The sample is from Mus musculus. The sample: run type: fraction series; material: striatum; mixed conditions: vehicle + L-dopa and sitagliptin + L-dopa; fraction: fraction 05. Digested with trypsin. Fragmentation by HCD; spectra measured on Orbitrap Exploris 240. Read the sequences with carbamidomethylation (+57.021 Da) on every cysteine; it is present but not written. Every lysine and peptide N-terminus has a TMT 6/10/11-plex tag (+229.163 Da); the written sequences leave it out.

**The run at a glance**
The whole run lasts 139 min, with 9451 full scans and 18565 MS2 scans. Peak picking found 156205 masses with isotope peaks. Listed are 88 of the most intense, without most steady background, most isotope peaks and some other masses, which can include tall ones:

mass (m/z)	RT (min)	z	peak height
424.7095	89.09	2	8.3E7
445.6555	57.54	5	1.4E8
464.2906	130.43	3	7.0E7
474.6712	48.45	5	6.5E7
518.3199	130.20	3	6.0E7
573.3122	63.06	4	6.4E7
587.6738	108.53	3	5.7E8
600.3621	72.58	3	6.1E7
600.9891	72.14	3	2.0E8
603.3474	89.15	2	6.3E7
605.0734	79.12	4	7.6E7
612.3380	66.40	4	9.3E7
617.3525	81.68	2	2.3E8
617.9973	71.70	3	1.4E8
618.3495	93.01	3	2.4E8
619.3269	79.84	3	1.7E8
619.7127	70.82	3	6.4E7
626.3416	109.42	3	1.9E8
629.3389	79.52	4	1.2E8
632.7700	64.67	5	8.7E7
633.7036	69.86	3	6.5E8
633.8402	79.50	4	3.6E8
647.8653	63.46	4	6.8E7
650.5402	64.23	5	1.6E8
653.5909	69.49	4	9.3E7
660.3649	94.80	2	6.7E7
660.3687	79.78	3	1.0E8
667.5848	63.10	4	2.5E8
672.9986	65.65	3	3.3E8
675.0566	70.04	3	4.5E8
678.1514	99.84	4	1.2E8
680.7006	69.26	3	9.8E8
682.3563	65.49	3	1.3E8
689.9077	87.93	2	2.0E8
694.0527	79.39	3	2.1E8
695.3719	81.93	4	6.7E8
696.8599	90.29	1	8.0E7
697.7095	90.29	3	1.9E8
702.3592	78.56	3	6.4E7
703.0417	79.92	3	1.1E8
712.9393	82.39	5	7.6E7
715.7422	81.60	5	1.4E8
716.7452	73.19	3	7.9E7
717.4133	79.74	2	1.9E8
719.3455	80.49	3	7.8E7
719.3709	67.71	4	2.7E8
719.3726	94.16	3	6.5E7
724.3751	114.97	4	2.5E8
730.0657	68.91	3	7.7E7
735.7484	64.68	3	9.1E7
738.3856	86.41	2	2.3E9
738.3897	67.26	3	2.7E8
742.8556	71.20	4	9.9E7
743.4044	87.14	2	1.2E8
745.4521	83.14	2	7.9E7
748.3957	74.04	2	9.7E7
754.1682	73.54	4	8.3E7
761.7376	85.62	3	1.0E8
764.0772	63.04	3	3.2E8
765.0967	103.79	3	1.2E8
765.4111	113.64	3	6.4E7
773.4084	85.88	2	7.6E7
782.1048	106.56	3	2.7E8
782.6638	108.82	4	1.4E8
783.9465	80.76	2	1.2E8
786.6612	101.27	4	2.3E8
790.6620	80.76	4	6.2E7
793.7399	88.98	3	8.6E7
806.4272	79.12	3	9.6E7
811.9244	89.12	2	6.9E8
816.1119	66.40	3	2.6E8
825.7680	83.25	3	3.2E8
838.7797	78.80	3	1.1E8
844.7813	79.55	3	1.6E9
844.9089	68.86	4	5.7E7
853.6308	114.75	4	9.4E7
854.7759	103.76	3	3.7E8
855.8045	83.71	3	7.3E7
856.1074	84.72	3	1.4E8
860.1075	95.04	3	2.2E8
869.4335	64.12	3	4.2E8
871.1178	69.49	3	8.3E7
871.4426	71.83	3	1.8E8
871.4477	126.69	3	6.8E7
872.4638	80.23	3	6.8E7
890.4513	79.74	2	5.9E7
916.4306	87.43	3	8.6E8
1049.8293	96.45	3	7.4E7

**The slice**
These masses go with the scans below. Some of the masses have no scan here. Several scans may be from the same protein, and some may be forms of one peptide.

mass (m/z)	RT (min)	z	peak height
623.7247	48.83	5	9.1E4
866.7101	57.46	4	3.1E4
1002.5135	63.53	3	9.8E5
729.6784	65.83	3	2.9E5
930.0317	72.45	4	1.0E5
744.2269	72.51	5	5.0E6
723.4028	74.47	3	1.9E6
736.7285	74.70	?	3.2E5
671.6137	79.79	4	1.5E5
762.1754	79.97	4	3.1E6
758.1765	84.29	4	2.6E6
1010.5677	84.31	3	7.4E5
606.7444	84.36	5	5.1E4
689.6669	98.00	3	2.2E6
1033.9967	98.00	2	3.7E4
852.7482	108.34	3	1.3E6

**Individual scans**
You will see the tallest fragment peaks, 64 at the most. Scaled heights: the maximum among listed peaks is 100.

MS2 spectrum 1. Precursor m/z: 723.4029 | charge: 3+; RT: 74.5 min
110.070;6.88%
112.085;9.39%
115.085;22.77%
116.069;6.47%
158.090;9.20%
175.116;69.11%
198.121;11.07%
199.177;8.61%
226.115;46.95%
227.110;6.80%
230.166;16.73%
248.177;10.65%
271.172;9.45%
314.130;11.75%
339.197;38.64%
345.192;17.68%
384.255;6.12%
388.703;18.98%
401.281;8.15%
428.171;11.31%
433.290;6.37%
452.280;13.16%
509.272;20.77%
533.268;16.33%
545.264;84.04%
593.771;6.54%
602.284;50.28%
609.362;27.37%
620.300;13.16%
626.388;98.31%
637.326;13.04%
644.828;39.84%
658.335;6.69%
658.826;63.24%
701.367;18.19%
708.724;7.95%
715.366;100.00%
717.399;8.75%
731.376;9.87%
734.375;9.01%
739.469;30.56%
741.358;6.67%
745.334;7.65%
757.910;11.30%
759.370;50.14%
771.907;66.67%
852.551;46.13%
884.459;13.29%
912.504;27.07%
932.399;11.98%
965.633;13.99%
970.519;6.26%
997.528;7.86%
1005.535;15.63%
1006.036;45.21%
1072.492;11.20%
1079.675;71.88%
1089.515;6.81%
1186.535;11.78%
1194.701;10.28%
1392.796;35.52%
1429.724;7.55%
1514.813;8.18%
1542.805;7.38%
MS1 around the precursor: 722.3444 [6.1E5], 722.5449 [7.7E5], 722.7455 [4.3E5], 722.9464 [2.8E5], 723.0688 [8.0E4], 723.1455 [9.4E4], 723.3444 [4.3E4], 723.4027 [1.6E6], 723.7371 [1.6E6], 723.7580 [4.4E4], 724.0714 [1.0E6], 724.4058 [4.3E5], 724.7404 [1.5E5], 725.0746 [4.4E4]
Likeliest peptide: DSTSRPTDNILIPQLIR (secure)
Assigned peaks: b11++ at 715.366; y5 at 626.388; b8++ at 545.264; y9 at 1079.675; y1 at 175.116; b12++ at 771.907; b10++ at 658.826; b9++ at 602.284; b5-NH3 at 759.370; internal-PQ at 226.115; y7 at 852.551; internal-IPQ at 339.197; y12 at 1392.796; y6 at 739.469; y5-NH3 at 609.362; y16++ at 912.504; b5++ at 388.703; b1 at 345.192; cleaved tag at 230.166; b3 at 533.268; y8 at 965.633; b14++ at 884.459; internal-LIPQ at 452.280; b4 at 620.300; b9-NH3 at 1186.535; internal-PTD at 314.130; internal-PTDN at 428.171; b8-NH3 at 1072.492; internal-PQ-CO at 198.121; y10 at 1194.701; y2-NH3 at 271.172; imm R-NH3 at 112.085; y1-NH3 at 158.090; parent-H2O+++ at 717.399; a12 at 1514.813; y3 at 401.281; b11 at 1429.724; b12 at 1542.805; b8 at 1089.515; b9-NH3++ at 593.771; y3-NH3 at 384.255

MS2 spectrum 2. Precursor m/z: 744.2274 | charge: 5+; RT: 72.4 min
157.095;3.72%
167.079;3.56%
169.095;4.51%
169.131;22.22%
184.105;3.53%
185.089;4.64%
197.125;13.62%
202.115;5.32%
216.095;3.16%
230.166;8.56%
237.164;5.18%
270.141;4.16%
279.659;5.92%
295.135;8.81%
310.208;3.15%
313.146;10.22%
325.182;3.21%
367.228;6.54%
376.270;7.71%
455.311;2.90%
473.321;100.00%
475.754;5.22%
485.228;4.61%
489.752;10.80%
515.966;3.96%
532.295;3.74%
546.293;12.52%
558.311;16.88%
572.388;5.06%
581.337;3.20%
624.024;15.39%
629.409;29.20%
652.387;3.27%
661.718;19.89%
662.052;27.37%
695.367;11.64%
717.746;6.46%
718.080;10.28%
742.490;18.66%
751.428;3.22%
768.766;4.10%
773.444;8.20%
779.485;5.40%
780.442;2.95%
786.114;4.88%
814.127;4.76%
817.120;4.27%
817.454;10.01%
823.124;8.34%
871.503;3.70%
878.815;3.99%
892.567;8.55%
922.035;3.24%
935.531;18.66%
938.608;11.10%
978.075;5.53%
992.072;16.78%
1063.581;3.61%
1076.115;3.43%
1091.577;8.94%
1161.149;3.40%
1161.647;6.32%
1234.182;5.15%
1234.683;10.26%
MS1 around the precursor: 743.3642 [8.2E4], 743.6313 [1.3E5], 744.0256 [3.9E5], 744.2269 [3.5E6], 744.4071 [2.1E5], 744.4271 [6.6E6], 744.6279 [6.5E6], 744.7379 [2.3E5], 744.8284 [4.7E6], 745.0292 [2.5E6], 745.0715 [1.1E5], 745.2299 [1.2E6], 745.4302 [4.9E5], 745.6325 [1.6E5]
Likeliest peptide: RGDHPWIPKPVQIPATSQPSQPVLGVPK (secure)
Assigned peaks: y2 at 473.321; y4 at 629.409; b13+++ isotope at 662.052; internal-PV-CO at 169.131; b13+++ at 661.718; y5 at 742.490; b12++ at 935.531; b3 at 558.311; b13++ at 992.072; b12+++ at 624.024; internal-PV at 197.125; b7++ at 546.293; b4 at 695.367; y7 at 938.608; b6++ at 489.752; b15+++ isotope at 718.080; b18++ isotope at 1234.683; internal-SQP at 313.146; b7 at 1091.577; internal-SQP-H2O at 295.135; cleaved tag at 230.166; internal-PKPVQI at 892.567; b18+++ at 823.124; b9++ at 773.444; y1 at 376.270; internal-PVLG at 367.228; b15+++ at 717.746; b17-NH3++ at 1161.647; b3++ at 279.659; internal-PKPVQ at 779.485; y2++ at 237.164; b18++ at 1234.182; y3 at 572.388; internal-PS at 185.089; internal-PATSQ at 485.228; internal-PA at 169.095; internal-PAT at 270.141; b9+++ at 515.966; internal-GV at 157.095; b11++ at 871.503; a7 at 1063.581; internal-PS-H2O at 167.079; b15++ at 1076.115; b17-H2O++ at 1161.149; b16+++ at 751.428; internal-PVQ at 325.182; b11+++ at 581.337; internal-SQ at 216.095; internal-PVL at 310.208; b17+++ at 780.442; y2-H2O at 455.311

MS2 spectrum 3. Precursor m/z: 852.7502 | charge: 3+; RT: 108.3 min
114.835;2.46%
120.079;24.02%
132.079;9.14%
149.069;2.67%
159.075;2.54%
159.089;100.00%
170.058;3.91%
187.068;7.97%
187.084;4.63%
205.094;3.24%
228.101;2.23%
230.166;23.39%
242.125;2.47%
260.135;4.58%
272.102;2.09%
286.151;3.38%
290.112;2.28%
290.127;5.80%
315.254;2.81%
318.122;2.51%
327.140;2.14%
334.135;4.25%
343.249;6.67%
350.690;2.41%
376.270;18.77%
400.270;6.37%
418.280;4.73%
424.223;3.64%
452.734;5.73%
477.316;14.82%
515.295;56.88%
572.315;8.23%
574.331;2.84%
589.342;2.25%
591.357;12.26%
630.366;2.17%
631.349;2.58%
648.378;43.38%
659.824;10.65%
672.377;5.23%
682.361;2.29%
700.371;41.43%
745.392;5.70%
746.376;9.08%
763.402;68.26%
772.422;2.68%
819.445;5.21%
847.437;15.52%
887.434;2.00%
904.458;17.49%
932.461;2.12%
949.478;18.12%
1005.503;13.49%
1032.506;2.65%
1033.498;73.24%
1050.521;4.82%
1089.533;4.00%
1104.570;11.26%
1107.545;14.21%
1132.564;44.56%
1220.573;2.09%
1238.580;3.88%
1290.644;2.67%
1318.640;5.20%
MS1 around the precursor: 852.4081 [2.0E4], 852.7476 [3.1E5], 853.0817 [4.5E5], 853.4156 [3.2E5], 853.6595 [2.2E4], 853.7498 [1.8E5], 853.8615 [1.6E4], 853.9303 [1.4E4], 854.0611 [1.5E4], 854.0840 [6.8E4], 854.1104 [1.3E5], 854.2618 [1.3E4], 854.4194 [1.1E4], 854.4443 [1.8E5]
Likeliest peptide: LGN[Deamidated]GQFGEVWMGTWN[Deamidated]GNTK (secure)
Assigned peaks: imm W at 159.089; b8 at 1033.498; y5 at 763.402; b3 at 515.295; b9 at 1132.564; y4 at 648.378; b5 at 700.371; imm F at 120.079; cleaved tag at 230.166; y1 at 376.270; y6 at 949.478; b7 at 904.458; b6 at 847.437; y2 at 477.316; y8 at 1107.545; a8 at 1005.503; y3 at 591.357; a9 at 1104.570; y5-NH3 at 746.376; b4 at 572.315; internal-GE at 187.068; b1 at 343.249; b2 at 400.270; internal-WM-CO at 290.127; y5-H2O at 745.392; a5 at 672.377; a6 at 819.445; b10 at 1318.640; y7 at 1050.521; internal-FGE at 334.135; y8-H2O at 1089.533; y9 at 1238.580; internal-VW at 286.151; internal-FG at 205.094; y3-NH3 at 574.331; a1 at 315.254; a10 at 1290.644; y7-H2O at 1032.506; y4-NH3 at 631.349; internal-GT at 159.075; internal-WM at 318.122; b5-H2O at 682.361; internal-MGT at 290.112; y4-H2O at 630.366; y6-NH3 at 932.461; internal-MGT-H2O at 272.102; y9-H2O at 1220.573; b7-NH3 at 887.434

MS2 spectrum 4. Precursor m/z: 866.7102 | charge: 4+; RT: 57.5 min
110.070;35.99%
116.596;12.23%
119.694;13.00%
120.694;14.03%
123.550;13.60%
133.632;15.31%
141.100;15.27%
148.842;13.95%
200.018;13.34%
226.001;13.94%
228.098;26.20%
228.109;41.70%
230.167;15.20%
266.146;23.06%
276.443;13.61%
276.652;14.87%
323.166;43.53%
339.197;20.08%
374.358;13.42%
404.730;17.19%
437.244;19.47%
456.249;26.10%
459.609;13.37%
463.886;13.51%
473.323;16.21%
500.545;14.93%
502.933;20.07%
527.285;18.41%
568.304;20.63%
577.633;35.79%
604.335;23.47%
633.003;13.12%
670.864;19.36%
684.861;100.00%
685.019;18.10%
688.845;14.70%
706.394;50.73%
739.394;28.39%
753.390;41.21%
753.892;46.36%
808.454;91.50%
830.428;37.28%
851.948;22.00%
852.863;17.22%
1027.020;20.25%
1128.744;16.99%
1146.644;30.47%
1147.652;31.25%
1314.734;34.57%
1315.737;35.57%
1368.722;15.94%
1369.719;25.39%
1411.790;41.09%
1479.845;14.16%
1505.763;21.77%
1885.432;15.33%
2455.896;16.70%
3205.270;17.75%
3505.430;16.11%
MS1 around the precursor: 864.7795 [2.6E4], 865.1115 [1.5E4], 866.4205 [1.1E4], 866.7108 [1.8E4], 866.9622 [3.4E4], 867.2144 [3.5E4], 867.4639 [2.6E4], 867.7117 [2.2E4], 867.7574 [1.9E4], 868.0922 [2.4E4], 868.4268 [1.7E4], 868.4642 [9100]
Likeliest peptide: TKYSEATEHPGAPPQPPAPLQPALAPPSR (probable)
Assigned peaks: b8++ at 684.861; y8 at 808.454; y14++ at 706.394; b9++ isotope at 753.892; internal-PPQ at 323.166; b9++ at 753.390; y14 at 1411.790; b11++ at 830.428; imm H at 110.070; b12+++ at 577.633; y13 isotope at 1315.737; y13 at 1314.734; y11 isotope at 1147.652; y11 at 1146.644; y4 at 456.249; b8 isotope at 1369.719; internal-PPAPLQ at 604.335; internal-APP at 266.146; b9 at 1505.763; b15++ at 1027.020; internal-PLQ at 339.197; y5 at 527.285; b15+++ at 685.019; y8++ at 404.730; b8 at 1368.722; cleaved tag at 230.167

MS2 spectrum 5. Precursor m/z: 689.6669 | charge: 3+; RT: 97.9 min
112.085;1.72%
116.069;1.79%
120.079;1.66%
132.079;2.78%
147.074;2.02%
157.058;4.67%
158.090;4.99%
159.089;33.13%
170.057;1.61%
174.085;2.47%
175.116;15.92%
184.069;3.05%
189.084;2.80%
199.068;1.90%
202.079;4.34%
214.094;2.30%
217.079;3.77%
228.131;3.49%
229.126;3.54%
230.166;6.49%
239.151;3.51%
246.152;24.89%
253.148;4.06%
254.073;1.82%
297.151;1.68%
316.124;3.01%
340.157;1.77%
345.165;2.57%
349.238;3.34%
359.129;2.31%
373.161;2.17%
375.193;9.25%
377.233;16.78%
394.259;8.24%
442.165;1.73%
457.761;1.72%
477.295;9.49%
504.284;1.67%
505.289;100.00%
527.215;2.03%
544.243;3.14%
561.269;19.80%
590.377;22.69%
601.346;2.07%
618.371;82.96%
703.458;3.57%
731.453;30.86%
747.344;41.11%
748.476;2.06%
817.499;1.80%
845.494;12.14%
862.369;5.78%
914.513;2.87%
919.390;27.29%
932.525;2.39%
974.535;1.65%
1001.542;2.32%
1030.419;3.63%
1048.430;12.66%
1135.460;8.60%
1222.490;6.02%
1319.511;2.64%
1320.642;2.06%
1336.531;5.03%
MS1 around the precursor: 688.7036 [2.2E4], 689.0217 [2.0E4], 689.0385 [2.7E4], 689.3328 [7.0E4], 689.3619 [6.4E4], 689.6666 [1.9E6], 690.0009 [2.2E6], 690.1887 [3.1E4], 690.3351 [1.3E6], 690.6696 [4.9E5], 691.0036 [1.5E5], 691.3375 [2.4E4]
Likeliest peptide: FQILNSSEGDWWEAR (secure)
Assigned peaks: b2 at 505.289; b3 at 618.371; y5 at 747.344; imm W at 159.089; b4 at 731.453; y7 at 919.390; y2 at 246.152; a3 at 590.377; y4 at 561.269; b1 at 377.233; y1 at 175.116; y8 at 1048.430; b5 at 845.494; a2 at 477.295; y3 at 375.193; y9 at 1135.460; cleaved tag at 230.166; y10 at 1222.490; y6 at 862.369; y11 at 1336.531; y1-NH3 at 158.090; internal-NS at 202.079; internal-SE at 217.079; y8-H2O at 1030.419; a4 at 703.458; y2-NH3 at 229.126; internal-LN at 228.131; a1 at 349.238; y4-NH3 at 544.243; internal-NS-H2O at 184.069; internal-WE at 316.124; b6-H2O at 914.513; internal-SE-CO at 189.084; y11-NH3 at 1319.511; internal-WW-CO at 345.165; internal-NS-CO at 174.085; b6 at 932.525; b7-H2O at 1001.542; internal-GDW at 359.129; internal-WW at 373.161; b3-NH3 at 601.346; b10 at 1320.642; internal-SE-H2O at 199.068; a5 at 817.499; imm R-NH3 at 112.085; imm F at 120.079

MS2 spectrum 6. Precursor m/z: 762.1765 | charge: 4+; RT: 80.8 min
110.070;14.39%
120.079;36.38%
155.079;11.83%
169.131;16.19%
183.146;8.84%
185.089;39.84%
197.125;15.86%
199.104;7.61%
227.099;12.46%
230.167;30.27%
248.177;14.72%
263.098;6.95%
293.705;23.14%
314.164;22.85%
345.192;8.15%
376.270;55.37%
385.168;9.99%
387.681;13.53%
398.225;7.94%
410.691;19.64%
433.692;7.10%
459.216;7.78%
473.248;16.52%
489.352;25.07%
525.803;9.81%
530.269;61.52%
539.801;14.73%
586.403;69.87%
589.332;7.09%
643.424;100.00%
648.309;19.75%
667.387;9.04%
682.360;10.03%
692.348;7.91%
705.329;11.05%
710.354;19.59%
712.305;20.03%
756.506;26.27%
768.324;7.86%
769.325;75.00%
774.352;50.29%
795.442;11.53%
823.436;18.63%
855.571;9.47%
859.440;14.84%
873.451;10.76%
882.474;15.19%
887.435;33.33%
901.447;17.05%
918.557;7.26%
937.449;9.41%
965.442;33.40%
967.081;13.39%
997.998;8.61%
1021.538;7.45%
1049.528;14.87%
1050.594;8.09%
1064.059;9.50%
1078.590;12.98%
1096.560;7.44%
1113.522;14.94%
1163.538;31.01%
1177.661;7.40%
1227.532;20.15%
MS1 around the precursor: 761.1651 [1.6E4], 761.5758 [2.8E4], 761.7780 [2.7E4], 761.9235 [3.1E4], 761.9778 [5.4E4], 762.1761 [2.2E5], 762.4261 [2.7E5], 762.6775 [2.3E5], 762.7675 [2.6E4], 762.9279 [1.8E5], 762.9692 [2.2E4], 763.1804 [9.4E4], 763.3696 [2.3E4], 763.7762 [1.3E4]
Likeliest peptide: DQGPM[Oxidation]LPEPPKN[Deamidated]QSPVVLGPIK (favoured); alternatively DQGPM[Oxidation]LPEPPKNQ[Deamidated]SPVVLGPIK (outside chance)
Assigned peaks for the leading candidate: y4 at 643.424; y3 at 586.403; b3 at 530.269; y1 at 376.270; b5 at 774.352; b6 at 887.435; cleaved tag at 230.167; y5 at 756.506; y2 at 489.352; y3++ at 293.705; b5-CH4SO at 710.354; b6-CH4SO at 823.436; b2 at 473.248; internal-PPKN[Deamidated]QS at 882.474; b8 at 1113.522; b8-CH4SO at 1049.528; a6 at 859.440; y14++ at 967.081; internal-PPKN[Deamidated]Q at 795.442; y6 at 855.571; internal-PPKN[Deamidated] at 667.387; b14++ at 997.998; b1 at 345.192; y13++ at 918.557

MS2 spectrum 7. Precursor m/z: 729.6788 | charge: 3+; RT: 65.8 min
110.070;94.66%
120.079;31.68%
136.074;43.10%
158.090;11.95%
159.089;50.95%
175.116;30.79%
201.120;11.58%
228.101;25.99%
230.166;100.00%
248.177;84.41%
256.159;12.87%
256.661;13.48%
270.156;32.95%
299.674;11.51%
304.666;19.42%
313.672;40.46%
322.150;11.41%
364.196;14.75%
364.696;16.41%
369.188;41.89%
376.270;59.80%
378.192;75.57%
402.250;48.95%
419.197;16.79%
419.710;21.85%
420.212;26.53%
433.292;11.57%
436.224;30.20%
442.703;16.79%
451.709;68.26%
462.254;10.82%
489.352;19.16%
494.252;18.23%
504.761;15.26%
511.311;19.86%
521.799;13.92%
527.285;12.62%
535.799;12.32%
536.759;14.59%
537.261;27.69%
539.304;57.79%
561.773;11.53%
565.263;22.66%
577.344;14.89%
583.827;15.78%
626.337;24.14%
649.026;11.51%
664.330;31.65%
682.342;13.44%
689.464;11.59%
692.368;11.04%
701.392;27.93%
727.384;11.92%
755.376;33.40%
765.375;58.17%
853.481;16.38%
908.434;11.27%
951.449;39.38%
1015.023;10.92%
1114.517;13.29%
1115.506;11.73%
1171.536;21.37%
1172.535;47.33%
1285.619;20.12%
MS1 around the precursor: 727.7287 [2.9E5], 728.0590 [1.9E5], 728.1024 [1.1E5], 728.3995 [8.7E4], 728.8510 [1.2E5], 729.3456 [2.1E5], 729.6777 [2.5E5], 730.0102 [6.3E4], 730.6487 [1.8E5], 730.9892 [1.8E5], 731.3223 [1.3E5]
Likeliest peptide: TAHSEM[Oxidation]IGYWTVEFGGR isolated at M+1 (secure)
Assigned peaks: cleaved tag at 230.166; imm H at 110.070; b5++ at 378.192; b6++ at 451.709; y7 at 765.375; b3 at 539.304; imm W at 159.089; b2 at 402.250; y10 isotope at 1172.535; imm Y at 136.074; b5-H2O++ at 369.188; b4++ at 313.672; y8 at 951.449; b5 at 755.376; b3++ at 270.156; imm F at 120.079; y6 at 664.330; y1 at 175.116; y4 at 436.224; b8++ isotope at 537.261; b4 at 626.337; y5 at 565.263; y10 at 1171.536; a3 at 511.311; b4-H2O++ at 304.666; y4-NH3 at 419.197; b6-H2O++ at 442.703; b8++ at 536.759; y9 at 1114.517; y1-NH3 at 158.090; a5 at 727.384; internal-TV at 201.120

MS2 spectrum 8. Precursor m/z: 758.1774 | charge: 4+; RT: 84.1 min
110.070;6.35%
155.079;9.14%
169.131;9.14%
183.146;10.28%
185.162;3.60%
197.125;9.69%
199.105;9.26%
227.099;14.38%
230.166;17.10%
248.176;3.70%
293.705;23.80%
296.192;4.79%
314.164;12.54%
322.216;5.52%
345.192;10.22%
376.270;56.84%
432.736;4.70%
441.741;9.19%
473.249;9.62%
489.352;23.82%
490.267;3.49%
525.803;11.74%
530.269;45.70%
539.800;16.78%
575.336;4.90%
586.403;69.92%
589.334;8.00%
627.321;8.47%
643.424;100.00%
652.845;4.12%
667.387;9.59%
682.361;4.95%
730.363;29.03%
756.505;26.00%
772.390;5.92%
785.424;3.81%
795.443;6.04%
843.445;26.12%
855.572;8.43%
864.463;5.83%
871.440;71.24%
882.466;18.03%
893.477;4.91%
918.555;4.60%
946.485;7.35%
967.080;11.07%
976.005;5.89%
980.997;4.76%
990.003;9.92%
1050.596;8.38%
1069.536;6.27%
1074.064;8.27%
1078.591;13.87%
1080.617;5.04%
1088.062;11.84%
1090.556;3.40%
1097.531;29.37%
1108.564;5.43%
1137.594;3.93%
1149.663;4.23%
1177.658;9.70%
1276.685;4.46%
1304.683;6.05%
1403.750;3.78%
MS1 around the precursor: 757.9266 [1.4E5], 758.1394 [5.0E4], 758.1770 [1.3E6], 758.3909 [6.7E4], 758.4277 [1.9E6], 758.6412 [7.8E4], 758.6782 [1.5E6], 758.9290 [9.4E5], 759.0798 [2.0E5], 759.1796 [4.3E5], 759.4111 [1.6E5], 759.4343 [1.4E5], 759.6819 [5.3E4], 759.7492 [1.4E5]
Likeliest peptide: DQGPMLPEPPKN[Deamidated]QSPVVLGPIK (probable)
Assigned peaks: y4 at 643.424; b6 at 871.440; y3 at 586.403; y1 at 376.270; b3 at 530.269; b8 at 1097.531; a6 at 843.445; y5 at 756.505; y2 at 489.352; y3++ at 293.705; b12++ at 882.466; cleaved tag at 230.166; internal-PE at 227.099; b16++ at 1088.062; y14++ at 967.080; b1 at 345.192; b14++ at 990.003; internal-PV at 197.125; b2 at 473.249; internal-PPKN[Deamidated] at 667.387; internal-PE-CO at 199.105; internal-GP at 155.079; internal-PV-CO at 169.131; b4 at 627.321; y6 at 855.572; b13++ at 946.485; a8 at 1069.536; internal-PPKN[Deamidated]Q at 795.443; y4++ at 322.216; internal-PEPPKN[Deamidated] at 893.477; internal-PVV at 296.192; b14-H2O++ at 980.997; y13++ at 918.555; b17++ at 1137.594; internal-PKN[Deamidated]QS at 785.424

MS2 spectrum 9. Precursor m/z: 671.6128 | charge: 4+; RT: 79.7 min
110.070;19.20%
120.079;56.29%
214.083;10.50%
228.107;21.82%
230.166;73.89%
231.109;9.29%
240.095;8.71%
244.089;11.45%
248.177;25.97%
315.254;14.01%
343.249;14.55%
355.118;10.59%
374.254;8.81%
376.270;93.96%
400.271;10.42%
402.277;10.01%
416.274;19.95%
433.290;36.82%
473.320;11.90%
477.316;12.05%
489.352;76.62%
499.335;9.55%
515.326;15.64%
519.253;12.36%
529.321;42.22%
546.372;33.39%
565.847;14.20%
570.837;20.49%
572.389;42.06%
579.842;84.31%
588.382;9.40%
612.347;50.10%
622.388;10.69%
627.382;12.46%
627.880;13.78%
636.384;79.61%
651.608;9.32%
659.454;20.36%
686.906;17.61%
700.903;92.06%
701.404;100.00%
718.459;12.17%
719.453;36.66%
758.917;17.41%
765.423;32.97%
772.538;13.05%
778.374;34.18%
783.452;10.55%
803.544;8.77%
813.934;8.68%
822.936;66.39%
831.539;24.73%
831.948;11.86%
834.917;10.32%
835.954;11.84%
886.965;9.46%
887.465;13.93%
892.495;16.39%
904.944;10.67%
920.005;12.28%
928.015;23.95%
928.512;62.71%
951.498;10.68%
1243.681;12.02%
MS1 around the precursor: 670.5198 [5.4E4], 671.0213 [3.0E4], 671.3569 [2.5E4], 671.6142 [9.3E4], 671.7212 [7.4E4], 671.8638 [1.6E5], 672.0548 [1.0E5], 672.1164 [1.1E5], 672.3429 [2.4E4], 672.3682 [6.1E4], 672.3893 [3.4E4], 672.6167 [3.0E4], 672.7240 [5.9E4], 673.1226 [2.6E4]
Likeliest peptide: MKIPETLEEDQQFM[Oxidation]LK (secure)
Assigned peaks: b8++ isotope at 701.404; y1 at 376.270; b8++ at 700.903; b6++ at 579.842; y3 at 636.384; y2 at 489.352; cleaved tag at 230.166; b10++ at 822.936; imm F at 120.079; b5++ at 529.321; y3-CH4SO at 572.389; y4-CH4SO at 719.453; b9++ at 765.423; b3 at 831.539; b6-H2O++ at 570.837; b3++ at 416.274; b11++ isotope at 887.465; b7-H2O++ isotope at 627.880; b7-H2O++ at 627.382; b2 at 718.459; internal-DQ at 244.089; y4 at 783.452; b11++ at 886.965; a3 at 803.544; b10-H2O++ at 813.934

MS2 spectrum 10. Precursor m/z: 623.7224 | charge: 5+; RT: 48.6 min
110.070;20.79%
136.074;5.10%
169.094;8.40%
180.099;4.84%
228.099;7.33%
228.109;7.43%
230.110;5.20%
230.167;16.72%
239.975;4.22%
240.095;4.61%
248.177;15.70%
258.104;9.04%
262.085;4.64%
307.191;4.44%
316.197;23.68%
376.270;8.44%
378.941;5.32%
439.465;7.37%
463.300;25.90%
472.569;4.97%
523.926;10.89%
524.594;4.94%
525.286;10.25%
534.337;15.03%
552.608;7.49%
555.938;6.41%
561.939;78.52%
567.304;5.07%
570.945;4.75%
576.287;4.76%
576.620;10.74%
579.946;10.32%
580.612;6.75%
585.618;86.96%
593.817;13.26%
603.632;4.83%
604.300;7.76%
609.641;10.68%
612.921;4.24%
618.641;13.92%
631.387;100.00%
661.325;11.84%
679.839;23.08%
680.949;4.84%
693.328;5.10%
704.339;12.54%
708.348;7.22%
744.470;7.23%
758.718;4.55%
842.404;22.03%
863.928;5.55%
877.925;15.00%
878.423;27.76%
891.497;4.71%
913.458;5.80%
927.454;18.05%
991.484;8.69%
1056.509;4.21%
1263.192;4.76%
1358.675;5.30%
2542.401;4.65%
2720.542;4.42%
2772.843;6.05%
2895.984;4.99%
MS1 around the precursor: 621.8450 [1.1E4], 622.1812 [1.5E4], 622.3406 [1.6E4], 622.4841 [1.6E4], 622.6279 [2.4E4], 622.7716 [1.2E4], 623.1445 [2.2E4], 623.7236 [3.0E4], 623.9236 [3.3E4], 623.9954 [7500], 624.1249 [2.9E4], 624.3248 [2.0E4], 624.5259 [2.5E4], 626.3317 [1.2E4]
Likeliest peptide: GRPAPGFHHGDGPGNAVQEIM[Oxidation]IPASK (secure)
Assigned peaks: y4 at 631.387; b16+++ at 585.618; b15+++ at 561.939; b16++ isotope at 878.423; y2 at 463.300; y4++ at 316.197; b11++ at 679.839; b15++ at 842.404; imm H at 110.070; b17++ at 927.454; cleaved tag at 230.167; y3 at 534.337; b16++ at 877.925; b17+++ at 618.641; b9++ at 593.817; b19+++ at 704.339; b18+++ at 661.325; b14+++ at 523.926; b8++ at 525.286; internal-QE at 258.104; b18++ at 991.484; y1 at 376.270; internal-PA at 169.094; y5 at 744.470; b12++ at 708.348; b11 at 1358.675; internal-QE-CO at 230.110; b12+++ at 472.569; y6 at 891.497; internal-QE-H2O at 240.095; y4-H2O++ at 307.191

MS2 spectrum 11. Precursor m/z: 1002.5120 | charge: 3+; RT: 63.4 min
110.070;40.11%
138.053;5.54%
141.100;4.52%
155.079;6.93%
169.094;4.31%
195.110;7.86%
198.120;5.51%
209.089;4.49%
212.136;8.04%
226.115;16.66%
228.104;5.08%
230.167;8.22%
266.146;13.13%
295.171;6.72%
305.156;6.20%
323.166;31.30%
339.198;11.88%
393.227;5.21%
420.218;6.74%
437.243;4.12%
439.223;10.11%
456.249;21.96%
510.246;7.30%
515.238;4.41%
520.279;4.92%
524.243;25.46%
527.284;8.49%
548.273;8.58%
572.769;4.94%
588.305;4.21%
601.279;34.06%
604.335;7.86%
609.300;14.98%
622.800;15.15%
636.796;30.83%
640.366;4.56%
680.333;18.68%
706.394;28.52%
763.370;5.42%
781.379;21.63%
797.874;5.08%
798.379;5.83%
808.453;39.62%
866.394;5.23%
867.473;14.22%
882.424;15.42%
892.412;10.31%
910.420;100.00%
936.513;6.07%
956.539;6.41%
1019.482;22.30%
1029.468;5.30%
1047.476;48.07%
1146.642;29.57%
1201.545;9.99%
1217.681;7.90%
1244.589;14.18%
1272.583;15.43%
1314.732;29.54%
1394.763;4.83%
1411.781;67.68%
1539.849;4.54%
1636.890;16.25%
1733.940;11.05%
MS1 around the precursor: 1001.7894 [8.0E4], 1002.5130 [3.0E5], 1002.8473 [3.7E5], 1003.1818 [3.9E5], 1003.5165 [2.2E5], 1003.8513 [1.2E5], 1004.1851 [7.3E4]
Relative to scan 4, the neutral mass is about 458.30 Da lighter. Recurring here: scan 4's y4, y5, y8, y11, y13, y14 and y14++. Moved by the same mass, divided by the ion's charge: that scan's b8 to 910.420 (b6 here), b9 to 1047.476 (b7 here), b9++ to 524.243 (b7++ here), b11++ to 601.279 (b9++ here), b15++ to 797.874 (b13++ here).
Likeliest peptide: YSEATEHPGAPPQPPAPLQPALAPPSR (secure)
Assigned peaks: b6 at 910.420; y14 at 1411.781; b7 at 1047.476; imm H at 110.070; y8 at 808.453; b9++ at 601.279; internal-PPQ at 323.166; b10++ at 636.796; y11 at 1146.642; y13 at 1314.732; y14++ at 706.394; b7++ at 524.243; a7 at 1019.482; y4 at 456.249; b5 at 781.379; b4 at 680.333; internal-PQ at 226.115; y16 at 1636.890; b10 at 1272.583; a6 at 882.424; b3 at 609.300; y17++ at 867.473; a10 at 1244.589; internal-APP at 266.146; internal-PLQ at 339.198; y17 at 1733.940; b6-H2O at 892.412; y4-NH3 at 439.223; b9 at 1201.545; internal-PGAPPQ at 548.273; y5 at 527.284; cleaved tag at 230.167; y12 at 1217.681; internal-PP at 195.110; internal-PPAPLQ at 604.335; internal-PG at 155.079; internal-PPQP at 420.218; y9 at 936.513; b13++ isotope at 798.379; internal-PQ-CO at 198.120; b5-H2O at 763.370; b7-H2O at 1029.468; b1 at 393.227; b13++ at 797.874; b8++ at 572.769; y14-NH3 at 1394.763; y6 at 640.366; y15 at 1539.849; internal-AP-CO at 141.100; b7-H2O++ at 515.238; internal-AP at 169.094; internal-PPQPPA at 588.305

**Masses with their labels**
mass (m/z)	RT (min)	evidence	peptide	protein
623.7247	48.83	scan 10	GRPAPGFHHGDGPGNAVQEIM[Oxidation]IPASK	Fubp1
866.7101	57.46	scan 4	TKYSEATEHPGAPPQPPAPLQPALAPPSR	Map6
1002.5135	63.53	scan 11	YSEATEHPGAPPQPPAPLQPALAPPSR	Map6
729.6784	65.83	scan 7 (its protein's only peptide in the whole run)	TAHSEM[Oxidation]IGYWTVEFGGR isolated at M+1	Nipsnap3b (rests on one peptide)
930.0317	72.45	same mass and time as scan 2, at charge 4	RGDHPWIPKPVQIPATSQPSQPVLGVPK	Map6
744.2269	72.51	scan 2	RGDHPWIPKPVQIPATSQPSQPVLGVPK	Map6
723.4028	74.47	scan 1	DSTSRPTDNILIPQLIR	Sec63
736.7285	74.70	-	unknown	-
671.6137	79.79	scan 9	MKIPETLEEDQQFM[Oxidation]LK	Sec63
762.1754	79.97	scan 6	DQGPM[Oxidation]LPEPPKN[Deamidated]QSPVVLGPIK (site uncertain)	Map6
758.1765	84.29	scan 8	DQGPMLPEPPKN[Deamidated]QSPVVLGPIK	Map6
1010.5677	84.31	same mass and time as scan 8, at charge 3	DQGPMLPEPPKN[Deamidated]QSPVVLGPIK	Map6
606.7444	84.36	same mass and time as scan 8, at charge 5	DQGPMLPEPPKN[Deamidated]QSPVVLGPIK	Map6
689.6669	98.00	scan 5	FQILNSSEGDWWEAR	Fyn
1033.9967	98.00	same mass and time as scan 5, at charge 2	FQILNSSEGDWWEAR	Fyn
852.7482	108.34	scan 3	LGN[Deamidated]GQFGEVWMGTWN[Deamidated]GNTK	Fyn

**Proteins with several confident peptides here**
- Scans 1 and 9: 2 peptides of Translocation protein SEC63 homolog (Sec63, Q8VHE0). These scans cover residues 263-279 and 312-327 of its 760 residues.
- Scans 2, 4, 6, 8 and 11: 4 peptides of Microtubule-associated protein 6 (Map6, Q7TSJ2). These scans cover residues 31-59, 166-193 and 819-840 of its 906 residues.
- Scans 3 and 5: 2 peptides of Tyrosine-protein kinase Fyn (Fyn, P39688). These scans cover residues 109-123 and 277-295 of its 537 residues.